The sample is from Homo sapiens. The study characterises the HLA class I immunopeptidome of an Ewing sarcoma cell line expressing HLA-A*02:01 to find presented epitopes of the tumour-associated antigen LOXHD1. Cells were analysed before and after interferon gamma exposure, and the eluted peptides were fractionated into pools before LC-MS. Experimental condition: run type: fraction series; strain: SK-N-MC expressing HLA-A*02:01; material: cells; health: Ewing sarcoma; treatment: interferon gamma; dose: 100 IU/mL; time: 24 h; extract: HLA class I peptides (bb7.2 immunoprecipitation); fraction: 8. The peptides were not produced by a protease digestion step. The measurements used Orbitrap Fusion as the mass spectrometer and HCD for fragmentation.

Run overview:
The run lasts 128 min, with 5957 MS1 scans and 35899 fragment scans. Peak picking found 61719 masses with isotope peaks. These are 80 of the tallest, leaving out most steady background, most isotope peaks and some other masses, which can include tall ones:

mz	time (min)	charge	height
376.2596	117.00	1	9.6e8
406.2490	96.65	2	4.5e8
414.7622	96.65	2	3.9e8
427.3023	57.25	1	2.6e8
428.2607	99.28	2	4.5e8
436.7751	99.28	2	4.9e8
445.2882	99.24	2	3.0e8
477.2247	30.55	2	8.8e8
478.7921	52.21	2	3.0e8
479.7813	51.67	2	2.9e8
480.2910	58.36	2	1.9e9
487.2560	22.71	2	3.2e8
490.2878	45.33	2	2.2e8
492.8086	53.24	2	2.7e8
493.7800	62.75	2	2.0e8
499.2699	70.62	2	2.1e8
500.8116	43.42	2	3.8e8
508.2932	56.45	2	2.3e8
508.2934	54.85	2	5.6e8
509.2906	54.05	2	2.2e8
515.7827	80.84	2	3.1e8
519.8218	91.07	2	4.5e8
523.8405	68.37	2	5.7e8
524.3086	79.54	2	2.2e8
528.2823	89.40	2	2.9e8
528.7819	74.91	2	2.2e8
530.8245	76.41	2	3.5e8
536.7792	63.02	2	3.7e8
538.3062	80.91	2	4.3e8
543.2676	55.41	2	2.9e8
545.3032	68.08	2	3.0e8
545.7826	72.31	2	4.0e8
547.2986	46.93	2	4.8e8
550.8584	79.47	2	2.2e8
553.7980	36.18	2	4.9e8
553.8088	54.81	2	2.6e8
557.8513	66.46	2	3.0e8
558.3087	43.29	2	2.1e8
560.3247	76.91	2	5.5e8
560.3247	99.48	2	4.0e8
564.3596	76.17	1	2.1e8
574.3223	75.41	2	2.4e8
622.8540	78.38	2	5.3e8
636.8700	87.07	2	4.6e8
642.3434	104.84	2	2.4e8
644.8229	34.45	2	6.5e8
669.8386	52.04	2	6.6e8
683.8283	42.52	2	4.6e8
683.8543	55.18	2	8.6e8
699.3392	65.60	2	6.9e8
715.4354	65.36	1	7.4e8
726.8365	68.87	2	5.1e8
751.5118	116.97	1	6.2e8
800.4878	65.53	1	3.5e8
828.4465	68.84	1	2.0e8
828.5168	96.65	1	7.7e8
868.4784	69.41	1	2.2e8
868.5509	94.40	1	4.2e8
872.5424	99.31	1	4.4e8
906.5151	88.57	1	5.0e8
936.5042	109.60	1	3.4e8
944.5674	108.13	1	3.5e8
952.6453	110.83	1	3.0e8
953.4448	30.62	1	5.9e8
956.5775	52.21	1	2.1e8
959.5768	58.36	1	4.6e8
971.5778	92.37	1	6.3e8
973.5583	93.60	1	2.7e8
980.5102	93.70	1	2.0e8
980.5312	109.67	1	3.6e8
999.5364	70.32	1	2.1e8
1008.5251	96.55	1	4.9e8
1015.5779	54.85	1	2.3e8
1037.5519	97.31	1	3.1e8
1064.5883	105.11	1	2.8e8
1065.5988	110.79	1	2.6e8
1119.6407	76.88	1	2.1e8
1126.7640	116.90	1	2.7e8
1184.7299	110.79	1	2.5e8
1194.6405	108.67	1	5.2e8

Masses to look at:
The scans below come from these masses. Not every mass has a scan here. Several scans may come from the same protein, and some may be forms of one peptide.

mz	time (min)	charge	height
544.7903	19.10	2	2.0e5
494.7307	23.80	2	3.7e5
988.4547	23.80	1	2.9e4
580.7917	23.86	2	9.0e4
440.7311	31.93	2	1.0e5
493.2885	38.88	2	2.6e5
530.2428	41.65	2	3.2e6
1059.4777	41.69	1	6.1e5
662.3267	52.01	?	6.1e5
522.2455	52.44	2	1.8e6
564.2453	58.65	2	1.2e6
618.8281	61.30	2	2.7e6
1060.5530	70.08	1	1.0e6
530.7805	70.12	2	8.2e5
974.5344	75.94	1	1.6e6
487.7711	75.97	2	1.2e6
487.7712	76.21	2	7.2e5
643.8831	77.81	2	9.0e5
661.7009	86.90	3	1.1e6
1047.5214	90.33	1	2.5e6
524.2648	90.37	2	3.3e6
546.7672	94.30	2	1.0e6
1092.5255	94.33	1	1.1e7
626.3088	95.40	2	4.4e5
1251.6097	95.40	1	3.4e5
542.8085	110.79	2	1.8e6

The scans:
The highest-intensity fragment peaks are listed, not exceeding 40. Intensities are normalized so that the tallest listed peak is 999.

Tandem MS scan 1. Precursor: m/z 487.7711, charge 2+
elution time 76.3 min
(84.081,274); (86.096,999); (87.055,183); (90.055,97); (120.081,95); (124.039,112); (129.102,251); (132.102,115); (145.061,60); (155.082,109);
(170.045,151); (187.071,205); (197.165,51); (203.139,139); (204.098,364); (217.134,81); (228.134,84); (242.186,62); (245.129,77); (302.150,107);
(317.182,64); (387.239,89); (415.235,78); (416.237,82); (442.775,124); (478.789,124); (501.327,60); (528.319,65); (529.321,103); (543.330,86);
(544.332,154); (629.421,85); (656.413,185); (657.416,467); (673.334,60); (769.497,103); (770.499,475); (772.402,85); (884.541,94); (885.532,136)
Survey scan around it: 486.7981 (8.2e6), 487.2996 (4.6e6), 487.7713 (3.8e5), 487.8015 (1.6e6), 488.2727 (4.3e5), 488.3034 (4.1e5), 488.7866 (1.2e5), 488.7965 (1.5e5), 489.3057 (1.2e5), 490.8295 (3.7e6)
Putative IDs:
* GM[Oxidation]VQQLVAL (prob. 0.65)
Protein: Hsp70-binding protein 1 (HSPBP1, Q9NZL4), if the peptide is right
Peak assignments: y1 at 132.102, y2 at 203.139, b6 at 673.334, b7 at 772.402, immonium L/I at 86.096
Probably co-isolated: KLGPFLLNA (2+), giving y1 at 90.055, y2 at 204.098, b2 at 242.186, y3 at 317.182, b5 at 543.330, b6 at 656.413, b7 at 769.497

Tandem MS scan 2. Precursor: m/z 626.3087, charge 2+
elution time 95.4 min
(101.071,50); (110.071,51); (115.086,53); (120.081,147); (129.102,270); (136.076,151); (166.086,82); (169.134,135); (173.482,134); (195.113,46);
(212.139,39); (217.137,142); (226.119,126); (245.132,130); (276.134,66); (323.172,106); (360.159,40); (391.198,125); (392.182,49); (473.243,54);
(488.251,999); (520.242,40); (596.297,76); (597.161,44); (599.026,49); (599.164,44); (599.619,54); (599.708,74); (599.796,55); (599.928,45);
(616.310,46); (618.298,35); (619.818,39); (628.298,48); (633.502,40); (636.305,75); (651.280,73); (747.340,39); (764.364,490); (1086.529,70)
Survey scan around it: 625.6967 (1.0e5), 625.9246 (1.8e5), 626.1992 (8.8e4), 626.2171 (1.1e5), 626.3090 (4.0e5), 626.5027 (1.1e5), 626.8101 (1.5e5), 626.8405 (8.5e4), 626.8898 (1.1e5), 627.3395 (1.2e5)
Putative IDs:
* LMLDYQPPQF (prob. 0.99)
Protein: SWI/SNF-related matrix-associated actin-dependent regulator of chromatin subfamily D member 1 (SMARCD1, Q96GM5) (or a close relative)
Peak assignments: y1 at 166.086, y3 at 391.198, y4 at 488.251, y5 at 616.310, b2 at 245.132, b4 at 473.243, b5 at 636.305, b6 at 764.364, b9 at 1086.529, y2-H2O at 276.134, b5-H2O at 618.298, b6-NH3 at 747.340, a2 at 217.137, internal PP at 195.113, internal QP at 226.119, internal QPP at 323.172, internal MLD at 360.159, internal LDY at 392.182, internal LDYQ at 520.242, immonium Q at 101.071, immonium F at 120.081, immonium Y at 136.076

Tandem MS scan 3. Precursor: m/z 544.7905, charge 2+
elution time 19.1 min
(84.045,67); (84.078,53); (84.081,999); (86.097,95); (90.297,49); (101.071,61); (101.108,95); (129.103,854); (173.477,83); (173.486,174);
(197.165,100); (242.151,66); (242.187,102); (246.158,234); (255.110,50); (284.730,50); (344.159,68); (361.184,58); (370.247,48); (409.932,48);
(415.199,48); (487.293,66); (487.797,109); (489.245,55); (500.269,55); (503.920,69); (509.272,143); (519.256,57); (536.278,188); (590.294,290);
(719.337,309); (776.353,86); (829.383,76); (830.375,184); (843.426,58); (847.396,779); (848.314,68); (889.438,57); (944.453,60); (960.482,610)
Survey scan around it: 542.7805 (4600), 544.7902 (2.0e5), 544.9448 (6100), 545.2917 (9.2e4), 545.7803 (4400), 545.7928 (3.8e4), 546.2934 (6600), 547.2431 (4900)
Putative IDs:
* KLQETQDRA (prob. 0.99)
Protein: Transcription initiation factor TFIID subunit 7 (TAF7, Q15545)
Peak assignments: y2 at 246.158, y3 at 361.184, y4 at 489.245, y5 at 590.294, y6 at 719.337, y7 at 847.396, y8 at 960.482, b2 at 242.187, b3 at 370.247, b7 at 843.426, b8²⁺ at 500.269, y3-NH3 at 344.159, y7-H2O at 829.383, y7-NH3 at 830.375, y7-H2O²⁺ at 415.199, a1 at 101.108, precursor-NH3²⁺ at 536.278, internal LQ at 242.151, immonium E-H2O at 84.045, immonium K-NH3 at 84.081, immonium L/I at 86.097, immonium Q at 101.071

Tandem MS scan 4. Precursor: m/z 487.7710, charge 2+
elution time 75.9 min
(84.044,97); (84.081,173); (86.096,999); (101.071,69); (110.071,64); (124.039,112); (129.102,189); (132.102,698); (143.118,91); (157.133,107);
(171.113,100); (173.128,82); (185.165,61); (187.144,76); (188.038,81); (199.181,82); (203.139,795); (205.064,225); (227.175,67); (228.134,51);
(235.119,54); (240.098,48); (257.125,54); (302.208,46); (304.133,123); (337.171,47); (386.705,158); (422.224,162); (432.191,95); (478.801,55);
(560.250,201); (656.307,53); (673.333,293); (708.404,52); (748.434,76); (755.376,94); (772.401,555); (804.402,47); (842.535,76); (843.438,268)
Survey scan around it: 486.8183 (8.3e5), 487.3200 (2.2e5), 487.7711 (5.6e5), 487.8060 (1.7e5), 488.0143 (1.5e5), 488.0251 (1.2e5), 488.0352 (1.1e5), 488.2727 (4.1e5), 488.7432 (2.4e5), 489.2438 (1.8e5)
Putative IDs:
* GM[Oxidation]VQQLVAL (prob. 0.99)
Protein: Hsp70-binding protein 1 (HSPBP1, Q9NZL4)
Peak assignments: y1 at 132.102, y2 at 203.139, y3 at 302.208, b2 at 205.064, b3 at 304.133, b4 at 432.191, b5 at 560.250, b6 at 673.333, b7 at 772.401, b8 at 843.438, b6-NH3 at 656.307, b7-CH4SO at 708.404, b7-NH3 at 755.376, internal VA-CO at 143.118, internal VA at 171.113, internal VQ at 228.134, internal QQ at 257.125, immonium Q-NH3 at 84.044, immonium L/I at 86.096, immonium Q at 101.071

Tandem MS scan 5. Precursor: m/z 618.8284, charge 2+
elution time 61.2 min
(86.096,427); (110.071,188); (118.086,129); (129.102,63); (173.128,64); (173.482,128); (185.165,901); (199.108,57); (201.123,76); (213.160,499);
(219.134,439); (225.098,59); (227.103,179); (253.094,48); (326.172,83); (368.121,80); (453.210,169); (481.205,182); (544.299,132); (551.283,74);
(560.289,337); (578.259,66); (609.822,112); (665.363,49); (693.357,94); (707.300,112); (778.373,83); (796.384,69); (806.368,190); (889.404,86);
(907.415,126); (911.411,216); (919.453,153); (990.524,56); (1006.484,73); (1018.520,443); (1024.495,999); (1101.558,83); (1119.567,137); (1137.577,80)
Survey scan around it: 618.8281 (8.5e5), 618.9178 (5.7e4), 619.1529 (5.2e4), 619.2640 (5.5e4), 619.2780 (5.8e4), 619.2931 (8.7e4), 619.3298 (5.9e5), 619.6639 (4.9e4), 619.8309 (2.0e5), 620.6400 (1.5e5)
Putative IDs:
* VIIDDHPEVTV (prob. 0.99)
Protein: Protein PRRC2C (PRRC2C, Q9Y520)
Peak assignments: y1 at 118.086, y2 at 219.134, y5 at 544.299, y7 at 796.384, y8 at 911.411, y9 at 1024.495, y10 at 1137.577, b2 at 213.160, b6 at 693.357, b8 at 919.453, b9 at 1018.520, b10 at 1119.567, b10²⁺ at 560.289, y2-H2O at 201.123, y7-H2O at 778.373, y9-H2O at 1006.484, b10-H2O at 1101.558, b10-H2O²⁺ at 551.283, a2 at 185.165, a6 at 665.363, a9 at 990.524, precursor-H2O²⁺ at 609.822, internal PE-CO at 199.108, internal DH-CO at 225.098, internal PE at 227.103, internal DH at 253.094, internal PEV at 326.172, internal DDH at 368.121, internal IDDH at 481.205, immonium L/I at 86.096, immonium H at 110.071

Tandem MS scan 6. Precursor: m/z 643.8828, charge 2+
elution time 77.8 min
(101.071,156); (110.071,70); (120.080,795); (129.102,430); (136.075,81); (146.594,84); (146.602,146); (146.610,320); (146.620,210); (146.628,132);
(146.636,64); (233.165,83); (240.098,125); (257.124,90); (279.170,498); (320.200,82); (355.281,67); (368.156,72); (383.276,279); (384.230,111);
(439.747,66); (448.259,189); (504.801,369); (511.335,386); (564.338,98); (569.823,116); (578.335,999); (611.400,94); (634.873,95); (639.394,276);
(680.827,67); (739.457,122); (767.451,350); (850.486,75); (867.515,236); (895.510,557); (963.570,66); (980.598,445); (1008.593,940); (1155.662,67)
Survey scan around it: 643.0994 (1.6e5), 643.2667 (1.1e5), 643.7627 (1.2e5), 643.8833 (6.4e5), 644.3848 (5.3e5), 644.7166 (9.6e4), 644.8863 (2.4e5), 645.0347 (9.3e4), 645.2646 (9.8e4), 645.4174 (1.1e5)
Putative IDs:
* RLLQQQQLFL (prob. 0.99)
Protein: Myocardin-related transcription factor B (MRTFB, Q9ULH7) (or a close relative)
Peak assignments: y2 at 279.170, b3 at 383.276, b4 at 511.335, b5 at 639.394, b5²⁺ at 320.200, b6 at 767.451, b6²⁺ at 384.230, b7 at 895.510, b7²⁺ at 448.259, b8 at 1008.593, b8²⁺ at 504.801, b9 at 1155.662, b9²⁺ at 578.335, b7-NH3²⁺ at 439.747, b9-NH3²⁺ at 569.823, a3 at 355.281, a5 at 611.400, a6 at 739.457, a7 at 867.515, a8 at 980.598, precursor-H2O²⁺ at 634.873, internal QQ at 257.124, immonium Q at 101.071, immonium F at 120.080

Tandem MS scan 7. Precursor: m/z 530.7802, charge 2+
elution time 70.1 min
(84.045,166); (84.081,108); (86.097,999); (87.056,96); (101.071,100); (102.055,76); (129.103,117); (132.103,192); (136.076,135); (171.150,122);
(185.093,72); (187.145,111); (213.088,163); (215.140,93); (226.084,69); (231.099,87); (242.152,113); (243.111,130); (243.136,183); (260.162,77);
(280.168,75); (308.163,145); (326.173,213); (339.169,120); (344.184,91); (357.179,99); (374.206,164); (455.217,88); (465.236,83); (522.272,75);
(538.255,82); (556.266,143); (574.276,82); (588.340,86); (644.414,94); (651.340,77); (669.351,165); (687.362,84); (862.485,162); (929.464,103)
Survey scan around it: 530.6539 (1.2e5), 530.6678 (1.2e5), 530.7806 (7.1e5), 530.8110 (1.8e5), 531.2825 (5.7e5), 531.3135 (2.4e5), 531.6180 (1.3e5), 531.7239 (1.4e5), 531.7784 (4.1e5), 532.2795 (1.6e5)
Putative IDs:
* ETIETINQL (prob. 0.99)
Protein: SWI/SNF-related matrix-associated actin-dependent regulator of chromatin subfamily D member 1 (SMARCD1, Q96GM5)
Peak assignments: y1 at 132.103, y2 at 260.162, y3 at 374.206, y5 at 588.340, b2 at 231.099, b3 at 344.184, b5 at 574.276, b6 at 687.362, b8 at 929.464, y2-H2O at 242.152, y2-NH3 at 243.136, y3-NH3 at 357.179, b2-H2O at 213.088, b3-H2O at 326.173, b4-H2O at 455.217, b5-H2O at 556.266, b6-H2O at 669.351, a1 at 102.055, precursor-NH3²⁺ at 522.272, internal TI-CO at 187.145, internal TI at 215.140, internal NQ at 243.111, immonium E-H2O at 84.045, immonium L/I at 86.097, immonium N at 87.056, immonium Q at 101.071

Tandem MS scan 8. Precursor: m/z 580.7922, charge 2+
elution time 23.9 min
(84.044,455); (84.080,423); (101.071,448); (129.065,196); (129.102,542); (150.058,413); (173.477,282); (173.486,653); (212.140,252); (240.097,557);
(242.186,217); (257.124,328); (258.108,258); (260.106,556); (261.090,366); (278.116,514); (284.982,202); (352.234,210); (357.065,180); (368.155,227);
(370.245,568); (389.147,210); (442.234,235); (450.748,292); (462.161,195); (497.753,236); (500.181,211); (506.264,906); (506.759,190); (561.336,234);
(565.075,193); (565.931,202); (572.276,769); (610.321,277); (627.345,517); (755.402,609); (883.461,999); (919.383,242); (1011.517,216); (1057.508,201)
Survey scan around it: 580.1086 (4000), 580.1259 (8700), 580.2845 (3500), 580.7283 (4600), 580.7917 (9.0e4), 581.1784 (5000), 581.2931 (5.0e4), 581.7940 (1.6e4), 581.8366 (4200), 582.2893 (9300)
Putative IDs:
* KLQEQQQQM (prob. 0.99)
Protein: Guanylate-binding protein 6 (GBP6, Q6ZN66)
Peak assignments: y1 at 150.058, y2 at 278.116, y7 at 919.383, b2 at 242.186, b3 at 370.245, b5 at 627.345, b6 at 755.402, b7 at 883.461, b7²⁺ at 442.234, b8 at 1011.517, b8²⁺ at 506.264, y2-H2O at 260.106, y2-NH3 at 261.090, y3-NH3 at 389.147, b3-H2O at 352.234, b5-NH3 at 610.321, b8-NH3²⁺ at 497.753, precursor-NH3²⁺ at 572.276, internal QE-H2O at 240.097, internal QQ at 257.124, internal QE at 258.108, immonium E-H2O at 84.044, immonium K-NH3 at 84.080, immonium Q at 101.071

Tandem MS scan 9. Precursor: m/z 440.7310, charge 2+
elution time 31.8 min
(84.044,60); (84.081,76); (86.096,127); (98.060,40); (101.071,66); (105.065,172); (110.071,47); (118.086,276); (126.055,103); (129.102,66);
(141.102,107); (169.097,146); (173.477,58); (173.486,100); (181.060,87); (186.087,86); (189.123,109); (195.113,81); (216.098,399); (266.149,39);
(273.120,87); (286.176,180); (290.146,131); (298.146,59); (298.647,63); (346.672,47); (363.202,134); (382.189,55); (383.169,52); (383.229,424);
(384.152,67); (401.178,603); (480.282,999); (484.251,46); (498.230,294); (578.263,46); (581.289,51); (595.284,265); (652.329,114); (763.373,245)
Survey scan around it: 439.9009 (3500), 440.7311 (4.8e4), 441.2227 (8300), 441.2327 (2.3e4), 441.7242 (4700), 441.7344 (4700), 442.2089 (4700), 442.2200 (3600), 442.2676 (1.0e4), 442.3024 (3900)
Putative IDs:
* SQGQPPPAV (prob. 0.99)
Protein: Myocardin-related transcription factor B (MRTFB, Q9ULH7)
Peak assignments: y1 at 118.086, y2 at 189.123, y3 at 286.176, y4 at 383.229, y5 at 480.282, b2 at 216.098, b3 at 273.120, b4 at 401.178, b5 at 498.230, b6 at 595.284, b8 at 763.373, b4-H2O at 383.169, b4-NH3 at 384.152, internal PA-CO at 141.102, internal PA at 169.097, internal QG at 186.087, internal PP at 195.113, internal PPA at 266.149, internal PPPA at 363.202, immonium Q-NH3 at 84.044, immonium Q at 101.071

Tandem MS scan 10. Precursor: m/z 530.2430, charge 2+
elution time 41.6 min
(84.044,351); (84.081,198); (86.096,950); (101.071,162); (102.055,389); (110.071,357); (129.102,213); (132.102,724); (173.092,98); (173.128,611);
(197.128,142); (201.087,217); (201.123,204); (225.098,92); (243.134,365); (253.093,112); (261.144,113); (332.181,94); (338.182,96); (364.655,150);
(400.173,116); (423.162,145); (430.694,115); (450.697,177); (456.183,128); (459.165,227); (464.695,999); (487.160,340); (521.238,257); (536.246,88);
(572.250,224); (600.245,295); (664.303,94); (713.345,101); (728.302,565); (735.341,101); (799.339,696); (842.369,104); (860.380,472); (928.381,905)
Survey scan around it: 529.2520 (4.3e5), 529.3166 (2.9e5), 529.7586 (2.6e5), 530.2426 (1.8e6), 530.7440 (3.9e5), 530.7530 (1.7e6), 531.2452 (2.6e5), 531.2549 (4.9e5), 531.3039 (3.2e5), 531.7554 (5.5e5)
Putative IDs:
* SM[Oxidation]DHIQAEL (prob. 0.99)
Protein: eEF1A lysine and N-terminal methyltransferase (METTL13, Q8N6R0)
Peak assignments: y1 at 132.102, y2 at 261.144, y3 at 332.181, b4 at 487.160, b5 at 600.245, b6 at 728.302, b6²⁺ at 364.655, b7 at 799.339, b7²⁺ at 400.173, b8 at 928.381, b8²⁺ at 464.695, y2-H2O at 243.134, b4-CH4SO at 423.162, b5-CH4SO at 536.246, b6-CH4SO at 664.303, b7-CH4SO at 735.341, b8-NH3²⁺ at 456.183, a4 at 459.165, a5 at 572.250, precursor-H2O²⁺ at 521.238, internal AE-CO at 173.092, internal AE at 201.087, internal DH-CO at 225.098, internal DH at 253.093, immonium E-H2O at 84.044, immonium L/I at 86.096, immonium Q at 101.071, immonium E at 102.055, immonium H at 110.071

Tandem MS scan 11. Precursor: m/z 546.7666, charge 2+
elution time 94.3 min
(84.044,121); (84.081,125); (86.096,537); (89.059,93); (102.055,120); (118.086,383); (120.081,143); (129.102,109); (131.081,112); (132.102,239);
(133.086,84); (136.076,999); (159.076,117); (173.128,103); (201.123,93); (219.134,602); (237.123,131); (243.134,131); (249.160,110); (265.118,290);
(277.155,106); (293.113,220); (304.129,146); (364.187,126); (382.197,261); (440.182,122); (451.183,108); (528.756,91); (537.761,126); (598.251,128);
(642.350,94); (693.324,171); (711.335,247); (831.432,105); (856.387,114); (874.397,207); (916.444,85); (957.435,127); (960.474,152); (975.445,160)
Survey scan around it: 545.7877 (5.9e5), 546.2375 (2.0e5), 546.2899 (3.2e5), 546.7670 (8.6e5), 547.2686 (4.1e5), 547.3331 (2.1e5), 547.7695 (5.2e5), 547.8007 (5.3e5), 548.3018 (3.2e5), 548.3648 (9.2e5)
Putative IDs:
* GTYEFLYTV (prob. 0.99)
Protein: Tripartite motif-containing protein 2 (TRIM2, Q9C040)
Peak assignments: y1 at 118.086, y2 at 219.134, y3 at 382.197, y5 at 642.350, b2 at 159.076, b4 at 451.183, b5 at 598.251, b6 at 711.335, b7 at 874.397, b8 at 975.445, y2-H2O at 201.123, y3-H2O at 364.187, y7-H2O at 916.444, b3-H2O at 304.129, b6-H2O at 693.324, b7-H2O at 856.387, b8-H2O at 957.435, a2 at 131.081, precursor-H2O²⁺ at 537.761, internal TY-CO at 237.123, internal LY-CO at 249.160, internal TY at 265.118, internal LY at 277.155, internal YE at 293.113, internal YEF at 440.182, immonium E-H2O at 84.044, immonium L/I at 86.096, immonium E at 102.055, immonium F at 120.081, immonium Y at 136.076

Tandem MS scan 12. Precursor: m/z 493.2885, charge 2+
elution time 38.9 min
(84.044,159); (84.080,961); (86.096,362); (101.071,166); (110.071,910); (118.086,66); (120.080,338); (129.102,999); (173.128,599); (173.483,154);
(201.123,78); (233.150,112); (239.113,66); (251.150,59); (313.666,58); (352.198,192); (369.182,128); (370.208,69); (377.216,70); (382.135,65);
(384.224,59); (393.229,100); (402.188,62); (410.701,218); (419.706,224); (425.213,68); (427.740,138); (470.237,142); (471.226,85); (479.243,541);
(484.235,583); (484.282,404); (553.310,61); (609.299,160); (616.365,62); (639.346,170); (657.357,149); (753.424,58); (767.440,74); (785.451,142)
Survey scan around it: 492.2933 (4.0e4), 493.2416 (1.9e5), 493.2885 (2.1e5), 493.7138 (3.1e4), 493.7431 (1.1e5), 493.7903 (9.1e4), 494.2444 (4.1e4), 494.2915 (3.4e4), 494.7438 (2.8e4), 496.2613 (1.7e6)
Putative IDs:
* SLKSSLHTL (prob. 0.99)
Protein: Origin recognition complex subunit 1 (ORC1, Q13415)
Peak assignments: y2 at 233.150, y3 at 370.208, y6 at 657.357, y7 at 785.451, y7²⁺ at 393.229, b2 at 201.123, b6 at 616.365, b7 at 753.424, b7²⁺ at 377.216, b8²⁺ at 427.740, y3-H2O at 352.198, y6-H2O at 639.346, y7-H2O at 767.440, y7-H2O²⁺ at 384.224, a2 at 173.128, precursor-H2O²⁺ at 484.282, internal HT at 239.113, internal LH at 251.150, internal SSLH at 425.213, immonium K-NH3 at 84.080, immonium L/I at 86.096, immonium H at 110.071

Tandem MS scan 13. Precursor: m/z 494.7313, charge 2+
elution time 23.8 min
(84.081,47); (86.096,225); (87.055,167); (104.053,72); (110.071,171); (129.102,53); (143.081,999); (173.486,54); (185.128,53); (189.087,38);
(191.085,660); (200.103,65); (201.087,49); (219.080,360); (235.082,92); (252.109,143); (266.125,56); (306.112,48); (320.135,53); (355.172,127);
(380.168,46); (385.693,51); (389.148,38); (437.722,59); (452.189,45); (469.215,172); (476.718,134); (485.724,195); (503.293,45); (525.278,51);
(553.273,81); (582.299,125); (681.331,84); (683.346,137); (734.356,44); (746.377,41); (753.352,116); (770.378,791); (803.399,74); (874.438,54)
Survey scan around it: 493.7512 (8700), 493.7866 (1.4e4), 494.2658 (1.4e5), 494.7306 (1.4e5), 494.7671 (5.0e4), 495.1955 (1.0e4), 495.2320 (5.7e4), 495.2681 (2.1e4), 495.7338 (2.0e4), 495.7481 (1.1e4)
Putative IDs:
* SMSTINHQA (prob. 0.99)
Protein: Guanylate-binding protein 6 (GBP6, Q6ZN66)
Peak assignments: y3 at 355.172, y4 at 469.215, y5 at 582.299, y6 at 683.346, y7 at 770.378, y7²⁺ at 385.693, b2 at 219.080, b3 at 306.112, y2-H2O at 200.103, y2-NH3 at 201.087, y4-NH3 at 452.189, y7-NH3 at 753.352, b4-H2O at 389.148, a2 at 191.085, precursor-H2O²⁺ at 485.724, internal ST at 189.087, internal NH at 252.109, internal HQ at 266.125, internal NHQ at 380.168, immonium L/I at 86.096, immonium N at 87.055, immonium M at 104.053, immonium H at 110.071

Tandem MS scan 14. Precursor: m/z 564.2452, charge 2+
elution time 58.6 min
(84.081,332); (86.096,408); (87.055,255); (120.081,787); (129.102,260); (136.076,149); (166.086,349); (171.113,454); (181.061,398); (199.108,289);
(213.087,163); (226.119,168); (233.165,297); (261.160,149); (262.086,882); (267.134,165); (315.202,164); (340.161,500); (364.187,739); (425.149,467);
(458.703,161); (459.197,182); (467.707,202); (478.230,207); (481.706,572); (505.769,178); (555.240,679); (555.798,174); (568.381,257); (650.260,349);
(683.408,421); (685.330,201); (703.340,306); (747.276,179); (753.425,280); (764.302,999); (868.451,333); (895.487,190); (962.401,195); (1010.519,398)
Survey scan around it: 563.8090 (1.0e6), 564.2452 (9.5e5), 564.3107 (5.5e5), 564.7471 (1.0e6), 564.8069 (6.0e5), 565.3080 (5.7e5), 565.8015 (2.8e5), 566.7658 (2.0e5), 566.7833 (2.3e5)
Putative IDs:
* NM[Oxidation]YPGANPTF (prob. 0.99)
Protein: Myelin-associated neurite-outgrowth inhibitor (FAM168B, A1KXE4)
Peak assignments: y1 at 166.086, y2 at 267.134, y3 at 364.187, y4 at 478.230, y7 at 703.340, b2 at 262.086, b3 at 425.149, b6 at 650.260, b7 at 764.302, b9 at 962.401, y7-H2O at 685.330, b7-NH3 at 747.276, a1 at 87.055, precursor-H2O²⁺ at 555.240, internal PT-CO at 171.113, internal PT at 199.108, internal PGA at 226.119, internal PGAN at 340.161, immonium F at 120.081, immonium Y at 136.076

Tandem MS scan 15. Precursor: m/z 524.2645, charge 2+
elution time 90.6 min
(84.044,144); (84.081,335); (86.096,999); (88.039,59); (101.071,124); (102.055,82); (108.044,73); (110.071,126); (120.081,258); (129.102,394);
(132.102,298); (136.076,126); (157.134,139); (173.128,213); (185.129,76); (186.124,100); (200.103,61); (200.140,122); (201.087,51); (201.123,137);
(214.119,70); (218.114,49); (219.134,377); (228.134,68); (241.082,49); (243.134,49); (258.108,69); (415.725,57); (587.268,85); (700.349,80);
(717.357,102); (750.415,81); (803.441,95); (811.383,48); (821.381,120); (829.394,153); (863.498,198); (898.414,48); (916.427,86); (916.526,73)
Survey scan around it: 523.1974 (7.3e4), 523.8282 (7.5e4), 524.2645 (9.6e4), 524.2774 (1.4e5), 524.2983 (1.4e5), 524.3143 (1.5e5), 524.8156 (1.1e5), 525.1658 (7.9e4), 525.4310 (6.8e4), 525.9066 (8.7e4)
Putative IDs:
* SLQEELESL (prob. 0.95)
Protein: Transcription initiation factor TFIID subunit 7 (TAF7, Q15545)
Peak assignments: y1 at 132.102, y2 at 219.134, b2 at 201.123, b5 at 587.268, b6 at 700.349, b7 at 829.394, b8 at 916.427, b7-H2O at 811.383, b8-H2O at 898.414, a2 at 173.128, internal EL at 243.134, internal QE at 258.108, immonium E-H2O at 84.044, immonium L/I at 86.096, immonium Q at 101.071, immonium E at 102.055

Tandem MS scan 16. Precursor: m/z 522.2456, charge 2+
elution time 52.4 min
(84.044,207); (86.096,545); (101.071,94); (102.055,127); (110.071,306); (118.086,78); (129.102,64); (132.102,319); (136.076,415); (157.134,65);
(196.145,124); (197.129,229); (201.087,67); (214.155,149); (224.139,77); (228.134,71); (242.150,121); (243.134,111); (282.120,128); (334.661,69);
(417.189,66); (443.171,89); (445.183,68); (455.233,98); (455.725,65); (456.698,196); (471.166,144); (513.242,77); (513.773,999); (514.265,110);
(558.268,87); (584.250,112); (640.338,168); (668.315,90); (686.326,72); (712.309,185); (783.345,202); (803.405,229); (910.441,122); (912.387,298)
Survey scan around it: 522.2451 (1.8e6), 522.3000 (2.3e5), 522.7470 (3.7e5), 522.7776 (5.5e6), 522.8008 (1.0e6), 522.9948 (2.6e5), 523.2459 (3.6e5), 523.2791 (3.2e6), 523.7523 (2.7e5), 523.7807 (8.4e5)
Relative to scan 10, the neutral mass is about 15.99 Da lighter. Shared peaks include scan 10's y1. Shifted by that mass: scan 10's b4 to 471.166, b5 to 584.250, b6 to 712.309, b7 to 783.345, b8 to 912.387.
Putative IDs:
* SMDHIQAEL (prob. 0.99)
Protein: eEF1A lysine and N-terminal methyltransferase (METTL13, Q8N6R0)
Peak assignments: y1 at 132.102, b4 at 471.166, b5 at 584.250, b6 at 712.309, b7 at 783.345, b8 at 912.387, b8²⁺ at 456.698, y2-H2O at 243.134, a4 at 443.171, precursor-H2O²⁺ at 513.242, immonium E-H2O at 84.044, immonium L/I at 86.096, immonium Q at 101.071, immonium E at 102.055, immonium H at 110.071

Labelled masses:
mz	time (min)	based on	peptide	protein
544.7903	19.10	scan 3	KLQETQDRA	TAF7
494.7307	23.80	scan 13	SMSTINHQA	GBP6
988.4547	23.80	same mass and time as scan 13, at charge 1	SMSTINHQA	GBP6
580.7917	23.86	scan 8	KLQEQQQQM	GBP6
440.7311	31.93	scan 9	SQGQPPPAV	MRTFB
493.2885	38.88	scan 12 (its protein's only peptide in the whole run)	SLKSSLHTL	ORC1 (rests on one peptide)
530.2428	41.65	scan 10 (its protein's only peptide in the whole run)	SM[Oxidation]DHIQAEL	METTL13 (rests on one peptide)
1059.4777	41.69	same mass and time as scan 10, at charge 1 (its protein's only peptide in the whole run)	SM[Oxidation]DHIQAEL	METTL13 (rests on one peptide)
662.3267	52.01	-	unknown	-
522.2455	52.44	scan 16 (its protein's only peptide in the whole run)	SMDHIQAEL	METTL13 (rests on one peptide)
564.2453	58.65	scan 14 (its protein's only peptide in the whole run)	NM[Oxidation]YPGANPTF	FAM168B (rests on one peptide)
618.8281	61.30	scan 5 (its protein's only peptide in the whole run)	VIIDDHPEVTV	PRRC2C (rests on one peptide)
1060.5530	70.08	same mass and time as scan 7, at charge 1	ETIETINQL	SMARCD1
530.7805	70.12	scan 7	ETIETINQL	SMARCD1
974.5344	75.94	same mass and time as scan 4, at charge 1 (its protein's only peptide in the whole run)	GM[Oxidation]VQQLVAL	HSPBP1 (rests on one peptide)
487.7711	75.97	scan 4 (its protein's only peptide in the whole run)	GM[Oxidation]VQQLVAL	HSPBP1 (rests on one peptide)
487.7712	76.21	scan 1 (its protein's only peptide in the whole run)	GM[Oxidation]VQQLVAL (uncertain)	HSPBP1, if the peptide is right (rests on one peptide)
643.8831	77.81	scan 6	RLLQQQQLFL	MRTFB (or a close relative)
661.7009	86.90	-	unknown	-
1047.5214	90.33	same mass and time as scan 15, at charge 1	SLQEELESL	TAF7
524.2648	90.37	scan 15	SLQEELESL	TAF7
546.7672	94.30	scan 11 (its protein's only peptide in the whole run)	GTYEFLYTV	TRIM2 (rests on one peptide)
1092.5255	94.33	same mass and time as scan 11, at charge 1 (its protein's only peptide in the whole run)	GTYEFLYTV	TRIM2 (rests on one peptide)
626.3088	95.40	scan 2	LMLDYQPPQF	SMARCD1 (or a close relative)
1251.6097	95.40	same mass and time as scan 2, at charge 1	LMLDYQPPQF	SMARCD1 (or a close relative)
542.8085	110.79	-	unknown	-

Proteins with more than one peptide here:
- Scans 2 and 7: 2 peptides of SWI/SNF-related matrix-associated actin-dependent regulator of chromatin subfamily D member 1 (SMARCD1, Q96GM5). These scans cover residues 286-295 and 426-434 of its 515 residues. 1 of the peptides could also come from a close relative.
- Scans 3 and 15: 2 peptides of Transcription initiation factor TFIID subunit 7 (TAF7, Q15545). These scans cover residues 291-299 and 338-346 of its 349 residues.
- Scans 6 and 9: 2 peptides of Myocardin-related transcription factor B (MRTFB, Q9ULH7). These scans cover residues 317-326 and 691-699 of its 1088 residues. 1 of the peptides could also come from a close relative.
- Scans 8 and 13: 2 peptides of Guanylate-binding protein 6 (GBP6, Q6ZN66). These scans cover residues 130-138 and 508-516 of its 633 residues.